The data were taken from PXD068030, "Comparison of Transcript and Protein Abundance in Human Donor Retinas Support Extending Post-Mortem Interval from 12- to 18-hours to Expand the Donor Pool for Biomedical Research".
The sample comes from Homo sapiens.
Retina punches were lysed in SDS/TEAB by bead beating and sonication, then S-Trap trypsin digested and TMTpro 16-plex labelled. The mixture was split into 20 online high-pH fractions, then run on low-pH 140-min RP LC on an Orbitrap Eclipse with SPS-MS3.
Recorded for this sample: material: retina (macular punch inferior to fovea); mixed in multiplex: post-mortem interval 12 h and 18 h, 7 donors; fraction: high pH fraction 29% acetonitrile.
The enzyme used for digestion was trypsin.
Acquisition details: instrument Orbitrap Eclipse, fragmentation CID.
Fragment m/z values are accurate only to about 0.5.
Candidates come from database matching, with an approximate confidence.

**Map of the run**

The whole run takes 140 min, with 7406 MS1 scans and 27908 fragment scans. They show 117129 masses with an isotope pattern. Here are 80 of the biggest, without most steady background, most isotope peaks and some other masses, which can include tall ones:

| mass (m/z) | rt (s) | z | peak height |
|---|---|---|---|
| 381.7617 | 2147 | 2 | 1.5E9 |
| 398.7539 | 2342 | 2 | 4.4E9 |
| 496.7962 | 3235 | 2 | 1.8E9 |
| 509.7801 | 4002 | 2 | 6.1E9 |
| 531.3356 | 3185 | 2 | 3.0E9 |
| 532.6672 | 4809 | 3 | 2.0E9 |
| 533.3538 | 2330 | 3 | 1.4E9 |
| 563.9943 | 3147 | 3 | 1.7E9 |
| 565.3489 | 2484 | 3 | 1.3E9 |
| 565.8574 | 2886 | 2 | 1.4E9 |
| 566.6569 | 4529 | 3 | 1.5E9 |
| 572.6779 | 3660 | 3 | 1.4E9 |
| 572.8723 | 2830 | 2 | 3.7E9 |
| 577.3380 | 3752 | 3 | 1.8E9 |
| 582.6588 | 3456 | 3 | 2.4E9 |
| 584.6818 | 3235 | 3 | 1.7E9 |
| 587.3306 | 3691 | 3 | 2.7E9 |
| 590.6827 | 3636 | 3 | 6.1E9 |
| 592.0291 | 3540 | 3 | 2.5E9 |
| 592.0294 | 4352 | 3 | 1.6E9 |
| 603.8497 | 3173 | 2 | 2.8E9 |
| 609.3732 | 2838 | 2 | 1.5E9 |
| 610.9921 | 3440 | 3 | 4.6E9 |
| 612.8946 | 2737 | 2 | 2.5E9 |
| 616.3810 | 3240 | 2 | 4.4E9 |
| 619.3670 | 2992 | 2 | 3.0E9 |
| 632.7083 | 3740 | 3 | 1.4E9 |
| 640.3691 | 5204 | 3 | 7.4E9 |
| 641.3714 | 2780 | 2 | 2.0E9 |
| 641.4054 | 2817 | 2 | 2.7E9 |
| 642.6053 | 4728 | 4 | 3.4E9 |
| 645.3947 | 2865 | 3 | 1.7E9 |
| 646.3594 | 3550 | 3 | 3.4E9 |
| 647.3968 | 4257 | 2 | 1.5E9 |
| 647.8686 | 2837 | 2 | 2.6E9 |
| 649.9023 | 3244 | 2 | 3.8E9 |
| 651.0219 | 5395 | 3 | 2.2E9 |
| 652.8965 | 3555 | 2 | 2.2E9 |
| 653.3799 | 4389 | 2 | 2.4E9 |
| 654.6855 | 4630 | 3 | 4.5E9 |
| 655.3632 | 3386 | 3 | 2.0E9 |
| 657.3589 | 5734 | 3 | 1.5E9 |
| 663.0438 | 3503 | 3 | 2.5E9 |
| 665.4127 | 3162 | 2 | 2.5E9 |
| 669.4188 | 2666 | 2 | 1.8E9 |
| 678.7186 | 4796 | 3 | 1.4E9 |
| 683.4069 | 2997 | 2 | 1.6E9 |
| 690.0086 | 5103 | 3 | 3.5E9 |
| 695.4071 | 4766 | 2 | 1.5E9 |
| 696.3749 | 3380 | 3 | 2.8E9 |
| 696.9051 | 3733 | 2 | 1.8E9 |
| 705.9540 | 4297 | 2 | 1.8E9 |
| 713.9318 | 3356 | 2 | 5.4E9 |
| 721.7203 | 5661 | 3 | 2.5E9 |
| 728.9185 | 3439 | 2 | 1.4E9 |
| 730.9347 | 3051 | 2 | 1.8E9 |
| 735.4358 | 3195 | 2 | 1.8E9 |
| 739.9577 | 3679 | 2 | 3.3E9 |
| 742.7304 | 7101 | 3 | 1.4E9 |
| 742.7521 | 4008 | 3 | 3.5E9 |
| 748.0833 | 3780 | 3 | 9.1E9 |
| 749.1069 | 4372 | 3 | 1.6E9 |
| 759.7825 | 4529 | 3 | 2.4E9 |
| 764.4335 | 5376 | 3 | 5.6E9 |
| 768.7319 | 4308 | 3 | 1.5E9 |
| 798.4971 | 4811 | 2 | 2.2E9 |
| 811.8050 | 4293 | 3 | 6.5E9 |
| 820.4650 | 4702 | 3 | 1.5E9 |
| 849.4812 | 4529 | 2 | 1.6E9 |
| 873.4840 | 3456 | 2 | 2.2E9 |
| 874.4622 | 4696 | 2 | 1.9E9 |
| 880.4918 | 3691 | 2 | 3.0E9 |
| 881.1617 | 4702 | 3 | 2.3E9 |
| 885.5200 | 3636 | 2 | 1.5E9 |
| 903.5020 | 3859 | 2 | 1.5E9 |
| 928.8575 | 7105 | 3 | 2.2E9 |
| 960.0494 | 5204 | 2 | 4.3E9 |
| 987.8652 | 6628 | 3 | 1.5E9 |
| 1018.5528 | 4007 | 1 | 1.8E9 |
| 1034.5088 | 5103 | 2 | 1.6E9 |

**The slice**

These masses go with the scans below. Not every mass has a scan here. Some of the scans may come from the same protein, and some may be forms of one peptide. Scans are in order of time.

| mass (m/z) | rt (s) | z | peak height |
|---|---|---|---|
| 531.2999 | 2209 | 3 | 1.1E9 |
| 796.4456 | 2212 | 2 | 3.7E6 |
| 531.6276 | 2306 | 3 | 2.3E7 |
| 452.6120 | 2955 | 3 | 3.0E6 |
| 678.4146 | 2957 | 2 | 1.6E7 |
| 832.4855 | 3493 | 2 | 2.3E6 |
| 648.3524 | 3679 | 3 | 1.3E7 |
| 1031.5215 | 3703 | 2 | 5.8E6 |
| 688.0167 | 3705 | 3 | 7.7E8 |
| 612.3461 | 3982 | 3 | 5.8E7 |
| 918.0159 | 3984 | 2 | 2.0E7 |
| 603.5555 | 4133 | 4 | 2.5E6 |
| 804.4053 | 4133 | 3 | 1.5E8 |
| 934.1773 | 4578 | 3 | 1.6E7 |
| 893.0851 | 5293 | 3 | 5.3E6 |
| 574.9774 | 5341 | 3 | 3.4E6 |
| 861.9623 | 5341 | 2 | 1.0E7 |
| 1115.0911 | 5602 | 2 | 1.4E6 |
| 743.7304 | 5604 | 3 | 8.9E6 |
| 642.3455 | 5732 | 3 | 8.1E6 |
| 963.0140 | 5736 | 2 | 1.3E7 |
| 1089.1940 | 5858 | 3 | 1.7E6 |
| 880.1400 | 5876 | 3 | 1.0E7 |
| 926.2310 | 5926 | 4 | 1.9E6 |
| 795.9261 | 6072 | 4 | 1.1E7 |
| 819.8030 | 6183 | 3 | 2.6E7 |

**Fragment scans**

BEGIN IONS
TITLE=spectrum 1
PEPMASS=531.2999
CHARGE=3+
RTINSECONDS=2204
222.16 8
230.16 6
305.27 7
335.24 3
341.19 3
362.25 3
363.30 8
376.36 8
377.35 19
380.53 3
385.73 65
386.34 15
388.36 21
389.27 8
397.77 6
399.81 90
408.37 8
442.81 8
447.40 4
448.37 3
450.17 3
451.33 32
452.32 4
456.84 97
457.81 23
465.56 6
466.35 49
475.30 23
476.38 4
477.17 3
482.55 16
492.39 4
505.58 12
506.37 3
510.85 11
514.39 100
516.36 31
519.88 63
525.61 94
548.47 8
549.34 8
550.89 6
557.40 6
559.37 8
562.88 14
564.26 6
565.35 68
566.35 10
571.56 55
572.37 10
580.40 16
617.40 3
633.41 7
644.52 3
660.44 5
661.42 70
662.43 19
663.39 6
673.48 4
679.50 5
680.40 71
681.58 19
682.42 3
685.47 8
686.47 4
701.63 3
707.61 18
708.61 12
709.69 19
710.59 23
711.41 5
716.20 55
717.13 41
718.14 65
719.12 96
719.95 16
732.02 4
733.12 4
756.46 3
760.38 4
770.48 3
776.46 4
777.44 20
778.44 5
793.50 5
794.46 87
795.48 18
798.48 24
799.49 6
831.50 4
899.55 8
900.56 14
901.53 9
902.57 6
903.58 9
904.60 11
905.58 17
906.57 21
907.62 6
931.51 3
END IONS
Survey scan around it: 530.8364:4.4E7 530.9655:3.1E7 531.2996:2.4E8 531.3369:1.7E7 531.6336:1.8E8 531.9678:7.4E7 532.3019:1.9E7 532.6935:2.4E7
Identified fragments: 451.33 = y1 +K[TMTpro], 565.35 = y2 +N, 680.40 = y3 +D, 794.46 = y4 +N, 397.77 = y4²⁺, 931.51 = y5 +H, 466.35 = y5²⁺, 559.37 = y6²⁺ +W, 362.25 = b1 +[TMTpro]-G, 475.30 = b2 +I, 661.42 = b3 +W, 798.48 = b4 +H, 399.81 = b4²⁺, 456.84 = b5²⁺ +N, 514.39 = b6²⁺ +D, 571.56 = b7²⁺ +N, 777.44 = y4-NH3, 633.41 = a3, 525.61 = prec-H2O³⁺, 452.32 = y1 M+1, 476.38 = b2 M+1, 566.35 = y2 M+1, 681.58 = y3 M+1, 778.44 = y4-NH3 M+1, 795.48 = y4 M+1, 799.49 = b4 M+1
ID: [TMTpro]-GIWHNDNK[TMTpro]
Estimated confidence: 99%
Other candidates: none found

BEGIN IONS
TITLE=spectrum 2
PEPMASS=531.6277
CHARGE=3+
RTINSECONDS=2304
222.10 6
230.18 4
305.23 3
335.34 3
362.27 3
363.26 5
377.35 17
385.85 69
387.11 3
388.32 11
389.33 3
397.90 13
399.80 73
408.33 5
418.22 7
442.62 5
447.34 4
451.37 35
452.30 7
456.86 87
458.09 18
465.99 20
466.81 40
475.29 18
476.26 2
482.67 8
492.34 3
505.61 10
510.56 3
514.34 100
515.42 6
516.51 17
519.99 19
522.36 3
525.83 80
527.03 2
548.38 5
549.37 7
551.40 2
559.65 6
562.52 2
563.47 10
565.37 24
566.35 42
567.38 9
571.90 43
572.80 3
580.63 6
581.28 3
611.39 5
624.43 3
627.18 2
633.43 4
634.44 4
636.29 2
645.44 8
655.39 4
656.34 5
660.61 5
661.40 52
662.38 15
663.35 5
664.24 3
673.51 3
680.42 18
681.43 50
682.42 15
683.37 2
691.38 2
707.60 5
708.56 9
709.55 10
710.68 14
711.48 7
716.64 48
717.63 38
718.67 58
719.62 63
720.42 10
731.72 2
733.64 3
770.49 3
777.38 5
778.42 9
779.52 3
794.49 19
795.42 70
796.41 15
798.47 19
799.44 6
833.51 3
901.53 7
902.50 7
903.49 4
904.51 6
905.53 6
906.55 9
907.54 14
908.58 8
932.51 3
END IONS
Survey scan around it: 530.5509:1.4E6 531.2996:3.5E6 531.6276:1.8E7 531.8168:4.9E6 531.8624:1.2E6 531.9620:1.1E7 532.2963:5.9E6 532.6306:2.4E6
Against scan 1, this peptide measures about 0.98 Da heavier. Recurring here: scan 1's b3, b4, b4²⁺, b5²⁺, b6²⁺, b7²⁺, y1 and y5²⁺.
Identified fragments: 451.37 = y1 +K[TMTpro], 566.35 = y2 +N[Deamidated], 681.43 = y3 +D, 795.42 = y4 +N, 932.51 = y5 +H, 466.81 = y5²⁺, 362.27 = b1 +[TMTpro]-G, 475.29 = b2 +I, 661.40 = b3 +W, 798.47 = b4 +H, 399.80 = b4²⁺, 456.86 = b5²⁺ +N, 514.34 = b6²⁺ +D, 571.90 = b7²⁺ +N[Deamidated], 548.38 = y2-H2O, 549.37 = y2-NH3, 778.42 = y4-NH3, 447.34 = a2, 633.43 = a3, 525.83 = prec-H2O³⁺, 452.30 = y1 M+1, 476.26 = b2 M+1, 567.38 = y2 M+1, 662.38 = b3 M+1, 682.42 = y3 M+1, 779.52 = y4-NH3 M+1, 796.41 = y4 M+1, 799.44 = b4 M+1
ID: [TMTpro]-GIWHNDN[Deamidated]K[TMTpro]
Estimated confidence: 95%
Other candidates: none found

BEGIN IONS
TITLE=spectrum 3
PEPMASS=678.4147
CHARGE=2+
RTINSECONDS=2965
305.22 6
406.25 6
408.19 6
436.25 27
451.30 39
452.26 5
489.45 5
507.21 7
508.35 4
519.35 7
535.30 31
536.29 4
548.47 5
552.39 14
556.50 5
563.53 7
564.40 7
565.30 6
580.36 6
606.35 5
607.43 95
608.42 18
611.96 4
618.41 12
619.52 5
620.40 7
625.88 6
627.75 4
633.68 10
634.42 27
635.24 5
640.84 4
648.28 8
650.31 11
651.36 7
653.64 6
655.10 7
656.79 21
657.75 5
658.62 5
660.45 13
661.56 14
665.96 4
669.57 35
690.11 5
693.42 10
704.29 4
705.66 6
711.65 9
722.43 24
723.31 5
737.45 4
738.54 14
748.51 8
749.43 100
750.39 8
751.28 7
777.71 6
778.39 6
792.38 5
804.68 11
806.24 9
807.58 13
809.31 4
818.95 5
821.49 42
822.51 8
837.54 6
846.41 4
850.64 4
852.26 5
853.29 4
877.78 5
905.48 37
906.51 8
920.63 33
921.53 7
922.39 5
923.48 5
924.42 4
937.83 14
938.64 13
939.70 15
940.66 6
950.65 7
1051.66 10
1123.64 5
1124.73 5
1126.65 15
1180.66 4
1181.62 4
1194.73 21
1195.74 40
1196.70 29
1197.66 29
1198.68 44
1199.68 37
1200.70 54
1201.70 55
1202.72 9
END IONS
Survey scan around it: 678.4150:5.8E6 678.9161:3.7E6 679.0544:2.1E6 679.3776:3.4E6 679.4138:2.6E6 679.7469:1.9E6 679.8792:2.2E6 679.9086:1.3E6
Identified fragments: 451.30 = y1 +K[TMTpro], 607.43 = y3 +GV, 722.43 = y4 +D, 821.49 = y5 +V, 920.63 = y6 +V, 436.25 = b1 +[TMTpro]-M, 535.30 = b2 +V, 634.42 = b3 +V, 749.43 = b4 +D, 905.48 = b6 +GV, 408.19 = a1, 606.35 = a3, 669.57 = prec-H2O²⁺, 452.26 = y1 M+1, 536.29 = b2 M+1, 608.42 = y3 M+1, 635.24 = b3 M+1, 723.31 = y4 M+1, 750.39 = b4 M+1, 822.51 = y5 M+1, 906.51 = b6 M+1, 921.53 = y6 M+1
ID: [TMTpro]-MVVDGVK[TMTpro]
Estimated confidence: 99%
Other candidates: none found

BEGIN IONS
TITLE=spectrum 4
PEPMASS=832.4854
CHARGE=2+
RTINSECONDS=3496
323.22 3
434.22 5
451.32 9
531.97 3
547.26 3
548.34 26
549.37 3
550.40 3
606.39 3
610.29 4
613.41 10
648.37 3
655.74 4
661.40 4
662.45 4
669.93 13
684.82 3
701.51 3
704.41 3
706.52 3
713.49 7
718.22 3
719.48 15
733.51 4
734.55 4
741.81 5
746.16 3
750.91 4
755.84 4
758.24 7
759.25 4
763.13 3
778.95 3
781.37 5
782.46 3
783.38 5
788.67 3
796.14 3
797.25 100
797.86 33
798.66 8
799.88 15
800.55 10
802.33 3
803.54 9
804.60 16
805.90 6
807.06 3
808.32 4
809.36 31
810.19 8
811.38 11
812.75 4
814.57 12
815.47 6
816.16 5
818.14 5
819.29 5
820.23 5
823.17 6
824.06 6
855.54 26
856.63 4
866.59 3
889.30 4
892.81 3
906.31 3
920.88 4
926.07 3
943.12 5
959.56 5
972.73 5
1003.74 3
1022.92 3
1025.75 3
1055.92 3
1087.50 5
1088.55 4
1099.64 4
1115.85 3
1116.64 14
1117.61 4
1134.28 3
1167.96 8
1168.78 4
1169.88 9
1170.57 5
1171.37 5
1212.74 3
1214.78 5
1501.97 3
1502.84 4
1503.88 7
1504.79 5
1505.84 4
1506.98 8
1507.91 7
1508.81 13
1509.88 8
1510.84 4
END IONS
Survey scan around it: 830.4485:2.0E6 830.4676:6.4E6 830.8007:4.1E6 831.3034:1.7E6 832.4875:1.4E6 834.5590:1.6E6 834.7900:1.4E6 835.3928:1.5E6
Identified fragments: 451.32 = y1 +K[TMTpro], 661.40 = y3 +LP, 855.54 = y5 +PP, 1116.64 = y7 +NF, 662.45 = b3 +[TMTpro]-ENN, 809.36 = b4 +F, 781.37 = a4, 548.34 = y2 or b2, 810.19 = b4 M+1, 856.63 = y5 M+1, 1117.61 = y7 M+1
ID: [TMTpro]-ENNFPPLPK[TMTpro]
Estimated confidence: 99%
Other candidates: none found

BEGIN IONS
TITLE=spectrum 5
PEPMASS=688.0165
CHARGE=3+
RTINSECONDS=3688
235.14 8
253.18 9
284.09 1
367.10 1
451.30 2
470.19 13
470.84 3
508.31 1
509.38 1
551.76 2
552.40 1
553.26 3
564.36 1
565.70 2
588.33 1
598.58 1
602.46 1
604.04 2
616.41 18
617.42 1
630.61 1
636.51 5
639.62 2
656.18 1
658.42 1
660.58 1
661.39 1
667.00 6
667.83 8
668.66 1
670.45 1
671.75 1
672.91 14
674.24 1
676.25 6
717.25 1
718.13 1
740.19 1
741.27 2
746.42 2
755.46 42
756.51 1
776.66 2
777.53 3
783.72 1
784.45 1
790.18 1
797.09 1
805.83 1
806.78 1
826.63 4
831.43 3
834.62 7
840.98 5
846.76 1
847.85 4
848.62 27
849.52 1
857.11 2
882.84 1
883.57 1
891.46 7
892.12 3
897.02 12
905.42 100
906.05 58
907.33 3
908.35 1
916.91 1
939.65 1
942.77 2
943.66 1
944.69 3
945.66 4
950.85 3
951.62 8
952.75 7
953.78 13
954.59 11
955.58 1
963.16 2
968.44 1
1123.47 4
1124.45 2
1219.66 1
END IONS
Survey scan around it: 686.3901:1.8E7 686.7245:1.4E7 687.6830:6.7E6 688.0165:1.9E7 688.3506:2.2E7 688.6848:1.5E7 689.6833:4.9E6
Identified fragments: 253.18 = y2 +PH, 553.26 = y4 +WN, 831.43 = y6 +FM, 1123.47 = y8 +YE, 470.19 = b3²⁺ +[TMTpro]-SK[TMTpro]D, 616.41 = b5²⁺ +YE, 755.46 = b7²⁺ +FM, 848.62 = b8²⁺ +W, 905.42 = b9²⁺ +N, 953.78 = b10²⁺ +P, 235.14 = y2-H2O, 1124.45 = y8 M+1
ID: [TMTpro]-SK[TMTpro]DYEFMWNPH
Estimated confidence: 99%
Other candidates: none found

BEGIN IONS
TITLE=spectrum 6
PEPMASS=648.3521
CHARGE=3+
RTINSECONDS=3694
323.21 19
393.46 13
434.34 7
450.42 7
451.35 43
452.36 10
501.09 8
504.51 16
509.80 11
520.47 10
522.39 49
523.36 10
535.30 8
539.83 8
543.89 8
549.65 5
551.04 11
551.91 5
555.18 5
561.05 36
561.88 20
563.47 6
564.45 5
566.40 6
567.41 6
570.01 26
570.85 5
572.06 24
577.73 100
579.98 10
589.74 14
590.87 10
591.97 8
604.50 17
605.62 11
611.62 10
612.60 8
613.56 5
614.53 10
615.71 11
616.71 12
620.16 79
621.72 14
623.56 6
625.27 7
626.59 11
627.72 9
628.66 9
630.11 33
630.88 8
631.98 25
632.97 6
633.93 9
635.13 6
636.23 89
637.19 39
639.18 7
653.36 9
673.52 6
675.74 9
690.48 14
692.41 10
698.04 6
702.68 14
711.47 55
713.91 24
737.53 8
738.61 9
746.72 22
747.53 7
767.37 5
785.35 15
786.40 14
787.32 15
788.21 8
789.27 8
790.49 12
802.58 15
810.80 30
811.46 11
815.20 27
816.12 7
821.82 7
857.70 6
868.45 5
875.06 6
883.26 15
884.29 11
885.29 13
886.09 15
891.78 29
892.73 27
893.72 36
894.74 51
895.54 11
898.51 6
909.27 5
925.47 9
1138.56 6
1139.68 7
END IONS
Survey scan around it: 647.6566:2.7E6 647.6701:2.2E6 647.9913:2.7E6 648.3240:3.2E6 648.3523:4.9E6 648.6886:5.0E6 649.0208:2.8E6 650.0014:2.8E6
Identified fragments: 451.35 = y1 +K[TMTpro], 522.39 = y2 +A, 653.36 = y3 +M, 790.49 = y4 +H, 509.80 = y6²⁺ +NN, 713.91 = y10²⁺, 925.47 = b6, 520.47 = b7²⁺ +N, 577.73 = b8²⁺ +N, 711.47 = b10²⁺ +HM, 434.34 = y1-NH3, 452.36 = y1 M+1, 523.36 = y2 M+1
ID: [TMTpro]-PDLSAHNNHMAK[TMTpro]
Estimated confidence: 99%
Other candidates: none found

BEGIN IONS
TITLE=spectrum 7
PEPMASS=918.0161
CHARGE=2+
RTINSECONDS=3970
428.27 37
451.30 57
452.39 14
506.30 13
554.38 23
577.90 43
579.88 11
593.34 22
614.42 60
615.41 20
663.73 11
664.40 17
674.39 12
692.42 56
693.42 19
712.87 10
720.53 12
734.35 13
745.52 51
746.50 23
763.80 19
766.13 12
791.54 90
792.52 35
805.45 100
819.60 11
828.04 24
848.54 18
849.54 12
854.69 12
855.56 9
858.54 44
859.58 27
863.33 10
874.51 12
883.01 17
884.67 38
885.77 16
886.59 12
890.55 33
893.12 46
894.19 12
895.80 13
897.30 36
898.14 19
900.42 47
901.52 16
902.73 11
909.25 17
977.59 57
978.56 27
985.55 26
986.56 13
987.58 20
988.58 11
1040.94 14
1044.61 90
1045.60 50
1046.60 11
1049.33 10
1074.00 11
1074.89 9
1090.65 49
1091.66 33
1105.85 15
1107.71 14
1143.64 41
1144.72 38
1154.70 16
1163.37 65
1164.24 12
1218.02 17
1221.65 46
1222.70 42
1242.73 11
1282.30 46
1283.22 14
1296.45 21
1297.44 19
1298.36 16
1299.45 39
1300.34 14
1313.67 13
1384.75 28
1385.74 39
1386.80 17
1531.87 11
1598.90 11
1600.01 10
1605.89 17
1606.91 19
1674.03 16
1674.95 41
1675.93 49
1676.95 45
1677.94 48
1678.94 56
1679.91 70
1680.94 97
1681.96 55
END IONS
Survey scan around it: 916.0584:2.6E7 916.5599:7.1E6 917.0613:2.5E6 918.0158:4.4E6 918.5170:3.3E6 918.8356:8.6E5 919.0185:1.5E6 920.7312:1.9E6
Identified fragments: 451.30 = y1 +K[TMTpro], 614.42 = y2 +Y, 745.52 = y3 +M, 858.54 = y4 +L, 987.58 = y5 +E, 1044.61 = y6 +G, 1143.64 = y7 +V, 1242.73 = y8 +V, 1386.80 = y10 +GS, 506.30 = b3 +[TMTpro]-GSG, 593.34 = b4 +S, 692.42 = b5 +V, 791.54 = b6 +V, 848.54 = b7 +G, 977.59 = b8 +E, 1090.65 = b9 +L, 1221.65 = b10 +M, 1384.75 = b11 +Y, 674.39 = b5-H2O, 664.40 = a5, 909.25 = prec-H2O²⁺, 452.39 = y1 M+1, 615.41 = y2 M+1, 693.42 = b5 M+1, 746.50 = y3 M+1, 792.52 = b6 M+1, 849.54 = b7 M+1, 859.58 = y4 M+1, 978.56 = b8 M+1, 988.58 = y5 M+1, 1045.60 = y6 M+1, 1091.66 = b9 M+1, 1144.72 = y7 M+1, 1222.70 = b10 M+1
ID: [TMTpro]-GSGSVVGELMYK[TMTpro]
Estimated confidence: 99%
Other candidates: none found

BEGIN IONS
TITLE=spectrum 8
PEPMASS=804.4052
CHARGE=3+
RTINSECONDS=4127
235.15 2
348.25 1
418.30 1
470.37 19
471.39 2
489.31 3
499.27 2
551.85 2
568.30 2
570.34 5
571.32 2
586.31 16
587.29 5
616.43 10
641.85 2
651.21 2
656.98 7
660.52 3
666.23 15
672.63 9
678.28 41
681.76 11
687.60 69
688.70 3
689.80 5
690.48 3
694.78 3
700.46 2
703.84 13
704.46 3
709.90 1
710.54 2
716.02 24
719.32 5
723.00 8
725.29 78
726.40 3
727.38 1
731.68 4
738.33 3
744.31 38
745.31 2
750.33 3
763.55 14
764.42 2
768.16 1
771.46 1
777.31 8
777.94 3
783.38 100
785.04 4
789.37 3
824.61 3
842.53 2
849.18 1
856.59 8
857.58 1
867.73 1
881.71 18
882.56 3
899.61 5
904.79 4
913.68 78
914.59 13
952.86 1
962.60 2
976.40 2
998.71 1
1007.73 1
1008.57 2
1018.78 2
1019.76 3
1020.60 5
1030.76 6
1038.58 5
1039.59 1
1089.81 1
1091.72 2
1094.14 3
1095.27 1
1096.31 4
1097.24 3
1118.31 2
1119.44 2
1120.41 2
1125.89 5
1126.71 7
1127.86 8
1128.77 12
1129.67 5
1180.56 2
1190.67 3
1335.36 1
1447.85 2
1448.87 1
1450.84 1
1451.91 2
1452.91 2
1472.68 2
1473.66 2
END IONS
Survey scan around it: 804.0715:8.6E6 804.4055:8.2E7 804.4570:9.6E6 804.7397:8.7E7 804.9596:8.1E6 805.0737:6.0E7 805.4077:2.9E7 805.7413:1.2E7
Compared with scan 5, the neutral mass is about 349.17 Da heavier. Shared peaks include scan 5's b3²⁺ and b5²⁺. Moved by the same mass: scan 5's y8 to 1472.68 (y11 here).
Identified fragments: 489.31 = y4, 586.31 = y5 +P, 700.46 = y6 +N, 1472.68 = y11, 824.61 = b2 +[TMTpro]-SK[TMTpro], 470.37 = b3²⁺ +D, 616.43 = b5²⁺ +YE, 763.55 = b7²⁺ +FM[Oxidation], 856.59 = b8²⁺ +W, 913.68 = b9²⁺ +N, 1030.76 = b11²⁺ +PH, 687.60 = b11³⁺, 725.29 = b12³⁺ +L, 744.31 = b13³⁺ +G, 587.29 = y5 M+1, 1473.66 = y11 M+1
ID: [TMTpro]-SK[TMTpro]DYEFM[Oxidation]WNPHLGY
Estimated confidence: 99%
Other candidates: none found

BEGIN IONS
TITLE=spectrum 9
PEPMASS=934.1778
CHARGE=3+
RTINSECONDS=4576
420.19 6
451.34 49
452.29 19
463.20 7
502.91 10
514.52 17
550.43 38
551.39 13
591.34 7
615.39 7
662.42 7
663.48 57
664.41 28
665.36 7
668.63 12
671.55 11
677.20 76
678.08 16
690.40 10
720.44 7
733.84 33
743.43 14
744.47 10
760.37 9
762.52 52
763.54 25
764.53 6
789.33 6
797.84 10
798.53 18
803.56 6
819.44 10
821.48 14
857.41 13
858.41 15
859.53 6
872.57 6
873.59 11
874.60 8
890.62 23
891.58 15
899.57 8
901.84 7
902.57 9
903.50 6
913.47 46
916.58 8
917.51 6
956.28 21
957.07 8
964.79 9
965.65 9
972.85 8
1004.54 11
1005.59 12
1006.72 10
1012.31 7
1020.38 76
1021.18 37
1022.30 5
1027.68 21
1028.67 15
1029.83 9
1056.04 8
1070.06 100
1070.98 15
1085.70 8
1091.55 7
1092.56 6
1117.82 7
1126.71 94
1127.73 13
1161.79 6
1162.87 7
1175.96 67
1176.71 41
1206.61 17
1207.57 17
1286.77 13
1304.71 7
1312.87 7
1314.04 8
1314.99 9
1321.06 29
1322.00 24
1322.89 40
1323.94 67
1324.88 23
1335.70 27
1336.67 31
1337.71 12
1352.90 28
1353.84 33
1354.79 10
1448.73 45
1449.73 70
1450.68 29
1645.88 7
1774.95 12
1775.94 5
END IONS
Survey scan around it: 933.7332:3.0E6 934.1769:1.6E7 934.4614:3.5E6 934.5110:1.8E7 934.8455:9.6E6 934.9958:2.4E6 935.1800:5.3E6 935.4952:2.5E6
Identified fragments: 451.34 = y1 +K[TMTpro], 550.43 = y2 +V, 663.48 = y3 +L, 762.52 = y4 +V, 890.62 = y5 +Q, 1027.68 = y6 +H, 514.52 = y6²⁺, 1352.90 = y9 +PVE, 677.20 = y9²⁺, 733.84 = y10²⁺ +I, 972.85 = y14²⁺, 615.39 = b2 +[TMTpro]-FY, 743.43 = b3 +Q, 857.41 = b4 +N, 1004.54 = b5 +F, 502.91 = b5²⁺, 1091.55 = b6 +S, 1206.61 = b7 +D, 1335.70 = b8 +E, 1448.73 = b9 +I, 956.28 = b13²⁺, 1020.38 = b14²⁺ +Q, 1175.96 = b17²⁺ +VLV, 872.57 = y5-H2O, 873.59 = y5-NH3, 551.39 = y2 M+1, 664.41 = y3 M+1, 763.54 = y4 M+1, 874.60 = y5-NH3 M+1, 891.58 = y5 M+1, 1028.67 = y6 M+1
ID: [TMTpro]-FYQNFSDEIPVEHQVLVK[TMTpro]
Estimated confidence: 99%
Other candidates: none found

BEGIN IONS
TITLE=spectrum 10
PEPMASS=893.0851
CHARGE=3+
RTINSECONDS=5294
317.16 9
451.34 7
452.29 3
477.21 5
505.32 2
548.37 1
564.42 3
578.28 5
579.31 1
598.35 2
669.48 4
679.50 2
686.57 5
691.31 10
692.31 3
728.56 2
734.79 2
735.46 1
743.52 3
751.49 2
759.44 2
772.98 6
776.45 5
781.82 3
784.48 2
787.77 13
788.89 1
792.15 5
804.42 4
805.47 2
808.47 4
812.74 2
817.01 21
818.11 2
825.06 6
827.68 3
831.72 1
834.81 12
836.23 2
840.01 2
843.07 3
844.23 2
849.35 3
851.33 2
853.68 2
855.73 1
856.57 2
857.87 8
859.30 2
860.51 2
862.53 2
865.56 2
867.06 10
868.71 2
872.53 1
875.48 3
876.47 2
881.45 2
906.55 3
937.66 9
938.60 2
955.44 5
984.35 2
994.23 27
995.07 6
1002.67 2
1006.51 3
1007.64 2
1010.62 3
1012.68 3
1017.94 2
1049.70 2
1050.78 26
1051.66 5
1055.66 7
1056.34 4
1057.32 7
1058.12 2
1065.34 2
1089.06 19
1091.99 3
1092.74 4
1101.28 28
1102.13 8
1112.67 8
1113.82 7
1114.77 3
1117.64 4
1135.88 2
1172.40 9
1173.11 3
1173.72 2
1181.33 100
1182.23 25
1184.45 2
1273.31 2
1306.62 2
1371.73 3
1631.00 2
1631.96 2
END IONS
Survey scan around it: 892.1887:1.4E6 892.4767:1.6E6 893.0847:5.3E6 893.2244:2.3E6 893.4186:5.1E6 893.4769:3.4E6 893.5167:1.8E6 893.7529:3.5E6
Identified fragments: 317.16 = y3 +PSN, 477.21 = y4 +C[Carbamidomethyl], 578.28 = y5 +T, 691.31 = y6 +L, 804.42 = y7 +I, 1371.73 = y12, 686.57 = y12²⁺, 743.52 = y13²⁺ +N, 859.30 = b4, 937.66 = b12²⁺, 994.23 = b13²⁺ +I, 1050.78 = b14²⁺ +L, 1101.28 = b15²⁺ +T, 1181.33 = b16²⁺ +C[Carbamidomethyl], 1172.40 = b16-H2O²⁺ or b16-NH3²⁺, 579.31 = y5 M+1, 692.31 = y6 M+1, 805.47 = y7 M+1
ID: [TMTpro]-DYEFM[Oxidation]WNPHLGYILTC[Carbamidomethyl]PSN
Estimated confidence: 99%
Other candidates: none found

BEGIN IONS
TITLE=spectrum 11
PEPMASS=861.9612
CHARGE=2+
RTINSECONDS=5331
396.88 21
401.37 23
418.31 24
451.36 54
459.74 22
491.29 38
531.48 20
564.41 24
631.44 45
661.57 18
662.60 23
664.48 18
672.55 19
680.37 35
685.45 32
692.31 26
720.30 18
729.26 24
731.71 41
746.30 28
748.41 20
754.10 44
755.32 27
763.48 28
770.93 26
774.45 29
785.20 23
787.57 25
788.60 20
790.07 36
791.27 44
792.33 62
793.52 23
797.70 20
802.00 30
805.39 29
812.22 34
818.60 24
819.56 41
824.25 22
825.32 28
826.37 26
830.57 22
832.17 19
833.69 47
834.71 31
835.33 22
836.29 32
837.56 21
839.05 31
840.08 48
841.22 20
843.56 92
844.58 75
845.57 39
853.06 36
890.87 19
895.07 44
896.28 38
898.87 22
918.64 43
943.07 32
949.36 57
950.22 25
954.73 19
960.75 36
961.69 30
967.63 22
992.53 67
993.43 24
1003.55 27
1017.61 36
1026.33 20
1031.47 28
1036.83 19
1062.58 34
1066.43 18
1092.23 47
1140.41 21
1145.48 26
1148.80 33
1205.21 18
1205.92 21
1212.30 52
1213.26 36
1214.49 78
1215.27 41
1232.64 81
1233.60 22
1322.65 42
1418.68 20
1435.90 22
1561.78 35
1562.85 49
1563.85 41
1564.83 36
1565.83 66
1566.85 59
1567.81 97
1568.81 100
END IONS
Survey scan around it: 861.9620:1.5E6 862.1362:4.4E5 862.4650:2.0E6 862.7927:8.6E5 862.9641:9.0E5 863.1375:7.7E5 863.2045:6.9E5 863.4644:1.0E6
Identified fragments: 401.37 = y3 +LIR, 661.57 = y5 +ME, 774.45 = y6 +L, 960.75 = y8 +GE, 1031.47 = y9 +A, 1145.48 = y10 +N, 1232.64 = y11 +S, 491.29 = b1 +[TMTpro]-W, 692.31 = b3 +SN, 763.48 = b4 +A, 949.36 = b6 +GE, 1062.58 = b7 +L, 1322.65 = b9 +ME, 1435.90 = b10 +L, 746.30 = b4-NH3, 1418.68 = b10-NH3, 664.48 = a3, 853.06 = prec-H2O²⁺, 950.22 = b6 M+1, 1233.60 = y11 M+1
ID: [TMTpro]-WSNAGELMELIR
Estimated confidence: 99%
Other candidates: none found

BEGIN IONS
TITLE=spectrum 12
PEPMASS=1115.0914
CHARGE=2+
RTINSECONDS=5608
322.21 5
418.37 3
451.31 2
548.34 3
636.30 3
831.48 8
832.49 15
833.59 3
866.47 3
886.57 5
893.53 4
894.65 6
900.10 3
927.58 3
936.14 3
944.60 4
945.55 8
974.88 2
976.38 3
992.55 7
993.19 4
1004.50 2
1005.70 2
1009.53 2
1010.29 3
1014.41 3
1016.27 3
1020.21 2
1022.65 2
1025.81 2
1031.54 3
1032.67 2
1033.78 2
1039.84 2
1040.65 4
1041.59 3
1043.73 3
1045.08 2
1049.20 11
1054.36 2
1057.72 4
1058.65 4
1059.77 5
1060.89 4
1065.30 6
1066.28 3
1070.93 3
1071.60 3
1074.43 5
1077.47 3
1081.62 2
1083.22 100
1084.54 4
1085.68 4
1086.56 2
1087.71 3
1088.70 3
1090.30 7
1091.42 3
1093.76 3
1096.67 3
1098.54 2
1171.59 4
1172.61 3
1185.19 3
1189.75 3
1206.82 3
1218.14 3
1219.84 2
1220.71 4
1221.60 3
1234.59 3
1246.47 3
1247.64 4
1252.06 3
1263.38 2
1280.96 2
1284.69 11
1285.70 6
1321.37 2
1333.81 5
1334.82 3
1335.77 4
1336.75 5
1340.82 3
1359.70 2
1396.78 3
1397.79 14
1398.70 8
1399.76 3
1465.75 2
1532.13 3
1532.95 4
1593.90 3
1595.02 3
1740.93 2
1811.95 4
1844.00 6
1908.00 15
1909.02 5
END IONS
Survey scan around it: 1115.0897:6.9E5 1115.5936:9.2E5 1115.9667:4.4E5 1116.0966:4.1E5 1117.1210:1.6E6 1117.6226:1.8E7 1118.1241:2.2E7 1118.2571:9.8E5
Identified fragments: 322.21 = y2 +FR, 832.49 = y8, 945.55 = y9 +L, 1058.65 = y10 +I, 1189.75 = y11 +M, 1336.75 = y12 +F, 1465.75 = y13 +E, 1740.93 = y15 +M[Oxidation]Q, 1811.95 = y16 +A, 418.37 = b1 +[TMTpro]-L, 893.53 = b5, 1171.59 = b7 +FM, 1284.69 = b8 +I, 1397.79 = b9 +L, 1908.00 = b15, 927.58 = y9-H2O, 1022.65 = b6-H2O, 833.59 = y8 M+1, 1285.70 = b8 M+1, 1398.70 = b9 M+1, 1909.02 = b15 M+1
ID: [TMTpro]-LAM[Oxidation]QEFMILPVGAAN[Deamidated]FR
Estimated confidence: 95%
Other candidates: none found

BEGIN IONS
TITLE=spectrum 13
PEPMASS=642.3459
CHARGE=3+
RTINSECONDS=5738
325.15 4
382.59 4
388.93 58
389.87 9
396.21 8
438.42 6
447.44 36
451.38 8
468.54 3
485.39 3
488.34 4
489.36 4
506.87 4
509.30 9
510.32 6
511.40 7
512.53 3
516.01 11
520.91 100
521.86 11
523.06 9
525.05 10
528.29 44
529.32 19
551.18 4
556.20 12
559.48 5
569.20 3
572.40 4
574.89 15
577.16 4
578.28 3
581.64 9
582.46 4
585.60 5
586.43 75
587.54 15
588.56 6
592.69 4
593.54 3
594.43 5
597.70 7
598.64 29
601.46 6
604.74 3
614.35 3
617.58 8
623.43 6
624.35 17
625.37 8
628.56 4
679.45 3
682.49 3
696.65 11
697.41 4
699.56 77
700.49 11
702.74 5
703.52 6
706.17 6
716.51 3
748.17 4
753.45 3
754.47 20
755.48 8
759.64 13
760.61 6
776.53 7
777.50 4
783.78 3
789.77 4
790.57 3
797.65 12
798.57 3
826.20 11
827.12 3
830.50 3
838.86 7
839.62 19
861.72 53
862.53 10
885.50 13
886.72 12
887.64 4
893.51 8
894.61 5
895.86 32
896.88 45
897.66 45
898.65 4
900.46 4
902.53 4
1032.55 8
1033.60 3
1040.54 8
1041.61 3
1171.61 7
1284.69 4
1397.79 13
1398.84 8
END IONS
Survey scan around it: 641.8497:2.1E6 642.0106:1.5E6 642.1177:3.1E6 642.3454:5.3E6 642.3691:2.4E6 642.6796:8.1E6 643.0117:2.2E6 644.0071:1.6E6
Compared with scan 12, the neutral mass is about 304.15 Da lighter. Shared peaks include that scan's b5, b7, b8 and b9. Moved by the same mass: that scan's y8 to 528.29 (y6 here), y10 to 754.47 (y8 here), y11 to 885.50 (y9 here), y12 to 1032.55 (y10 here).
Identified fragments: 528.29 = y6, 754.47 = y8 +IL, 885.50 = y9 +M, 1032.55 = y10 +F, 893.51 = b5, 447.44 = b5²⁺, 1040.54 = b6 +F, 520.91 = b6²⁺, 1171.61 = b7 +M, 586.43 = b7²⁺, 1284.69 = b8 +I, 1397.79 = b9 +L, 699.56 = b9²⁺, 797.65 = b11²⁺ +PV, 826.20 = b12²⁺ +G, 861.72 = b13²⁺ +A, 896.88 = b14²⁺ +A, 624.35 = y7-NH3, 529.32 = y6 M+1, 625.37 = y7-NH3 M+1, 755.48 = y8 M+1, 894.61 = b5 M+1, 1033.60 = y10 M+1, 1041.61 = b6 M+1, 1398.84 = b9 M+1
ID: [TMTpro]-LAM[Oxidation]QEFMILPVGAAN
Estimated confidence: 90%
Other candidates: none found

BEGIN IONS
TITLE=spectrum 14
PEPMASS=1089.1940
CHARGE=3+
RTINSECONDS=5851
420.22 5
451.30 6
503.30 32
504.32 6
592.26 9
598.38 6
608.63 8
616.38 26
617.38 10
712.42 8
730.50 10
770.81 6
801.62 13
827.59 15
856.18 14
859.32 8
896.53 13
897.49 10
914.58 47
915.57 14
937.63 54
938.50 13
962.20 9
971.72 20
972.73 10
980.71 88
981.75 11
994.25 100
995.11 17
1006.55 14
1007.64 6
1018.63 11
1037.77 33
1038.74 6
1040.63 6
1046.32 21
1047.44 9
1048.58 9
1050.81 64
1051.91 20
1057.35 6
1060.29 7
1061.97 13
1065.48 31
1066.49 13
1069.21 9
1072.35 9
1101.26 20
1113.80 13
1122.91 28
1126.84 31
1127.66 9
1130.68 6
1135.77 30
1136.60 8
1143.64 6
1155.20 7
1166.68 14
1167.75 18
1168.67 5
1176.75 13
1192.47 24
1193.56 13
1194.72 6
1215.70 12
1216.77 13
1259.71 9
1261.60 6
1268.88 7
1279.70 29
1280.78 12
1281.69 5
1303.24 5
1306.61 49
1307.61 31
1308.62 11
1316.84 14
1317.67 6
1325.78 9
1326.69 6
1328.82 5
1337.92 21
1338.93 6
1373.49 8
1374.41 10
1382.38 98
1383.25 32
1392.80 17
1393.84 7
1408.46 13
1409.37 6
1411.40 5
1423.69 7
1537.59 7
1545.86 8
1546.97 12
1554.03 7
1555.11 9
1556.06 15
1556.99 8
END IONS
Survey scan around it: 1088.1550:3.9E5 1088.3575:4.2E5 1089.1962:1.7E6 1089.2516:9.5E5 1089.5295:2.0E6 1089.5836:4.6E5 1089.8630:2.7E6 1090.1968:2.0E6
Compared with scan 10, this peptide measures about 588.33 Da heavier. The peaks in common include scan 10's b4, b12²⁺, b13²⁺, b14²⁺ and b15²⁺. Shifted by that mass, divided by the ion's charge: that scan's y4 to 1065.48 (y10 here), y5 to 1166.68 (y11 here), y6 to 1279.70 (y12 here), y7 to 1392.80 (y13 here), y12²⁺ to 980.71 (y18²⁺ here).
Identified fragments: 503.30 = y5, 616.38 = y6 +L, 730.50 = y7 +N, 914.58 = y9 +PS, 1065.48 = y10 +C[Trioxidation], 1166.68 = y11 +T, 1279.70 = y12 +L, 1392.80 = y13 +I, 980.71 = y18²⁺, 1037.77 = y19²⁺ +N, 1130.68 = y20²⁺ +W, 1423.69 = y24²⁺, 420.22 = b1 +[TMTpro]-D, 859.32 = b4 +YEF, 1006.55 = b5 +M[Oxidation], 1192.47 = b6 +W, 1306.61 = b7 +N, 770.81 = b9²⁺ +PH, 827.59 = b10²⁺ +L, 856.18 = b11²⁺ +G, 937.63 = b12²⁺ +Y, 994.25 = b13²⁺ +I, 1050.81 = b14²⁺ +L, 1101.26 = b15²⁺ +T, 1176.75 = b16²⁺ +C[Trioxidation], 1325.78 = b19²⁺ +PSN, 1382.38 = b20²⁺ +L, 598.38 = y6-H2O, 896.53 = y9-H2O, 1261.60 = y12-H2O, 1167.75 = b16-H2O²⁺, 1259.71 = b18-H2O²⁺, 1316.84 = b19-H2O²⁺, 712.42 = b3 or y7-H2O, 504.32 = y5 M+1, 617.38 = y6 M+1, 915.57 = y9 M+1, 1007.64 = b5 M+1, 1066.49 = y10 M+1, 1193.56 = b6 M+1, 1280.78 = y12 M+1, 1307.61 = b7 M+1, 1393.84 = y13 M+1
ID: [TMTpro]-DYEFM[Oxidation]WNPHLGYILTC[Trioxidation]PSNLGTGLR
Estimated confidence: 90%
Other candidates: none found

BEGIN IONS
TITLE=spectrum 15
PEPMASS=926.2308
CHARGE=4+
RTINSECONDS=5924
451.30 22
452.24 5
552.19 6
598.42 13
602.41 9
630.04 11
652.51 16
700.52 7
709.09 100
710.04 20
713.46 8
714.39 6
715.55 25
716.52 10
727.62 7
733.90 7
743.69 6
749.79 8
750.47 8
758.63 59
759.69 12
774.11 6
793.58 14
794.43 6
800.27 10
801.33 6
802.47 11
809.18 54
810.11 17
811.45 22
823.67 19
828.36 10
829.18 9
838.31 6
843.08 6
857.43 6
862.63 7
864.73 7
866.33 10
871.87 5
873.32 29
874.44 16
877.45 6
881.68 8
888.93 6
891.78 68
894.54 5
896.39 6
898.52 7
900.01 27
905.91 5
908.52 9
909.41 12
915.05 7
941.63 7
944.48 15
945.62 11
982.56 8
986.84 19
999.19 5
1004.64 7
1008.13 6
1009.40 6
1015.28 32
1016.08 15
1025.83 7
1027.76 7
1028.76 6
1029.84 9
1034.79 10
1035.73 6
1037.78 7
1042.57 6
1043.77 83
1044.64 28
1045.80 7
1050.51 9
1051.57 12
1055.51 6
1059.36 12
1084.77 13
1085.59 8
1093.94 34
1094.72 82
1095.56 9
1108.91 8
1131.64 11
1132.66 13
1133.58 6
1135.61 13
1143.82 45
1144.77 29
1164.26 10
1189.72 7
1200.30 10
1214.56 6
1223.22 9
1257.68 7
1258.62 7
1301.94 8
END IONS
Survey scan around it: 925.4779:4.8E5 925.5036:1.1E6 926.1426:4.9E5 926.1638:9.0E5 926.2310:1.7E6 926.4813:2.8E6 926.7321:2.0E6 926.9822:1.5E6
Identified fragments: 451.30 = y1 +K[TMTpro], 598.42 = y2 +F, 713.46 = y3 +D, 873.32 = y4 +C[Carbamidomethyl], 944.48 = y5 +A, 630.04 = y7²⁺ +WQ, 793.58 = y10²⁺ +VEV, 986.84 = y14²⁺, 1015.28 = y15²⁺ +G, 1043.77 = y16²⁺ +G, 1093.94 = y17²⁺ +T, 1143.82 = y18²⁺ +V, 1200.30 = y19²⁺ +L, 602.41 = b3 +[TMTpro]-AIL, 715.55 = b4 +L, 802.47 = b5 +S, 1004.64 = b7 +SD, 1189.72 = b9 +GQ, 709.09 = b11²⁺ +NL, 758.63 = b12²⁺ +V, 809.18 = b13²⁺ +T, 866.33 = b15²⁺ +GG, 1059.36 = b19²⁺, 1108.91 = b20²⁺ +V, 1055.51 = y6-NH3, 1164.26 = b21-H2O²⁺, 452.24 = y1 M+1, 716.52 = b4 M+1, 874.44 = y4 M+1, 945.62 = y5 M+1
ID: [TMTpro]-AILLSSDGQNLVTGGDN[Deamidated]GVVEVWQAC[Carbamidomethyl]DFK[TMTpro]
Estimated confidence: 80%
Other candidates: anything else (20%)

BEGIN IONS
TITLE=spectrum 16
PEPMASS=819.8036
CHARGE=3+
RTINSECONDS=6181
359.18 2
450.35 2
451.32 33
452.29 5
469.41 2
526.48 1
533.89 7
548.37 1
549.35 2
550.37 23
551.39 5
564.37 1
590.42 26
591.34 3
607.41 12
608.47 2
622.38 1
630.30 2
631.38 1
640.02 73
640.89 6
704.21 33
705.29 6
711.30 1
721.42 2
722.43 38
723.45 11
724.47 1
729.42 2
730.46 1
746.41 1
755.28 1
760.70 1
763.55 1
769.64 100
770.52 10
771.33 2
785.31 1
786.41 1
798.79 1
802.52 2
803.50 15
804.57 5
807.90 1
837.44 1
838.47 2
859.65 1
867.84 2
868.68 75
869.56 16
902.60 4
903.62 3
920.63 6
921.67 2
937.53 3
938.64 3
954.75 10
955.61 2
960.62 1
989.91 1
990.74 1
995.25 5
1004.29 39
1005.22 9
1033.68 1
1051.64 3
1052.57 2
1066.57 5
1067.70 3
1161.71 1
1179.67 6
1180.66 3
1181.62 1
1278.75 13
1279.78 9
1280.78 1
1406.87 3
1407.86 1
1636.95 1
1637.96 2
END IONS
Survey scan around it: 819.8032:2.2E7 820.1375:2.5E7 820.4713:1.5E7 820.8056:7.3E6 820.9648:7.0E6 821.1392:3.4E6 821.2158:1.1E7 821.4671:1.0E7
Compared with scan 3, the neutral mass is about 1101.57 Da heavier. The peaks in common include scan 3's y1, y3, y4 and y6.
Identified fragments: 451.32 = y1 +K[TMTpro], 550.37 = y2 +V, 607.41 = y3 +G, 722.43 = y4 +D, 920.63 = y6 +VV, 1051.64 = y7 +M, 937.53 = b6, 469.41 = b6²⁺, 1066.57 = b7 +E, 533.89 = b7²⁺, 1406.87 = b10 +LVQ, 704.21 = b10²⁺, 769.64 = b11²⁺ +M, 868.68 = b13²⁺ +VV, 954.75 = b15²⁺ +DG, 1004.29 = b16²⁺ +V, 803.50 = y5-H2O, 902.60 = y6-H2O, 995.25 = b16-H2O²⁺, 640.02 = y9²⁺ or b9²⁺, 1278.75 = y9 or b9, 452.29 = y1 M+1, 551.39 = y2 M+1, 608.47 = y3 M+1, 723.45 = y4 M+1, 921.67 = y6 M+1, 1052.57 = y7 M+1, 1067.70 = b7 M+1, 1407.86 = b10 M+1
ID: [TMTpro]-LGFSEVELVQMVVDGVK[TMTpro]
Estimated confidence: 99%
Other candidates: none found

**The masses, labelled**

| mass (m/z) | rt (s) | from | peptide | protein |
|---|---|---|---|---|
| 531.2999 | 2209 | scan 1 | [TMTpro]-GIWHNDNK[TMTpro] | CKB (or a close relative) |
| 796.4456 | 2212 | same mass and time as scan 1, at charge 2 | [TMTpro]-GIWHNDNK[TMTpro] | CKB (or a close relative) |
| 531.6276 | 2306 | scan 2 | [TMTpro]-GIWHNDN[Deamidated]K[TMTpro] | CKB (or a close relative) |
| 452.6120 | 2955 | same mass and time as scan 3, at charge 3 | [TMTpro]-MVVDGVK[TMTpro] | CKB |
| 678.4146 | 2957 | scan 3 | [TMTpro]-MVVDGVK[TMTpro] | CKB |
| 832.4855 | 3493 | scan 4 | [TMTpro]-ENNFPPLPK[TMTpro] | SCAMP4 |
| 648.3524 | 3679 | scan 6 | [TMTpro]-PDLSAHNNHMAK[TMTpro] | CKB |
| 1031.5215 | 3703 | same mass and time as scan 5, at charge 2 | [TMTpro]-SK[TMTpro]DYEFMWNPH | CKB |
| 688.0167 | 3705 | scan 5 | [TMTpro]-SK[TMTpro]DYEFMWNPH | CKB |
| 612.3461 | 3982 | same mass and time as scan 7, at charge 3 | [TMTpro]-GSGSVVGELMYK[TMTpro] | SLC25A12 |
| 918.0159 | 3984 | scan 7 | [TMTpro]-GSGSVVGELMYK[TMTpro] | SLC25A12 |
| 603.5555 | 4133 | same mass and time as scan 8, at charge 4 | [TMTpro]-SK[TMTpro]DYEFM[Oxidation]WNPHLGY | CKB |
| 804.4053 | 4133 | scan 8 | [TMTpro]-SK[TMTpro]DYEFM[Oxidation]WNPHLGY | CKB |
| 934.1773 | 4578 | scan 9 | [TMTpro]-FYQNFSDEIPVEHQVLVK[TMTpro] | SCAMP4 |
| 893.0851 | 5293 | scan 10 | [TMTpro]-DYEFM[Oxidation]WNPHLGYILTC[Carbamidomethyl]PSN | CKB |
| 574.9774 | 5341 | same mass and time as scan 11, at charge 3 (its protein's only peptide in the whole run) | [TMTpro]-WSNAGELMELIR | EIF2B2 (rests on one peptide) |
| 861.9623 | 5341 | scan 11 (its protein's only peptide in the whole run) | [TMTpro]-WSNAGELMELIR | EIF2B2 (rests on one peptide) |
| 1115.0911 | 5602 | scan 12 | [TMTpro]-LAM[Oxidation]QEFMILPVGAAN[Deamidated]FR | ENO1 |
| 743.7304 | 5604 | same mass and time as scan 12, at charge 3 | [TMTpro]-LAM[Oxidation]QEFMILPVGAAN[Deamidated]FR | ENO1 |
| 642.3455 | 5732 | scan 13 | [TMTpro]-LAM[Oxidation]QEFMILPVGAAN | ENO1 |
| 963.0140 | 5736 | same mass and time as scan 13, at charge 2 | [TMTpro]-LAM[Oxidation]QEFMILPVGAAN | ENO1 |
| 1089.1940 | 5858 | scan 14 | [TMTpro]-DYEFM[Oxidation]WNPHLGYILTC[Trioxidation]PSNLGTGLR | CKB |
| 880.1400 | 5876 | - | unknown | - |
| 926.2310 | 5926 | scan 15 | [TMTpro]-AILLSSDGQNLVTGGDN[Deamidated]GVVEVWQAC[Carbamidomethyl]DFK[TMTpro] (uncertain) | NBEA, if the peptide is right |
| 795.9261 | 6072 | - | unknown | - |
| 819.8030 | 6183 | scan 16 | [TMTpro]-LGFSEVELVQMVVDGVK[TMTpro] | CKB |

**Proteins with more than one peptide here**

- Scans 1, 2, 3, 5, 6, 8, 10, 14 and 16: 8 peptides of Creatine kinase B-type (CKB, P12277). These scans cover residues 21-32, 216-223, 266-292 and 342-358 of its 381 residues. 1 of the peptides could also come from a close relative.
- Scans 4 and 9: 2 peptides of Secretory carrier-associated membrane protein 4 (SCAMP4, Q969E2). These scans cover residues 5-13 and 21-38 of its 229 residues.
- Scans 12 and 13: 2 peptides of Alpha-enolase (ENO1, P06733). These scans cover residues 163-179 of its 434 residues.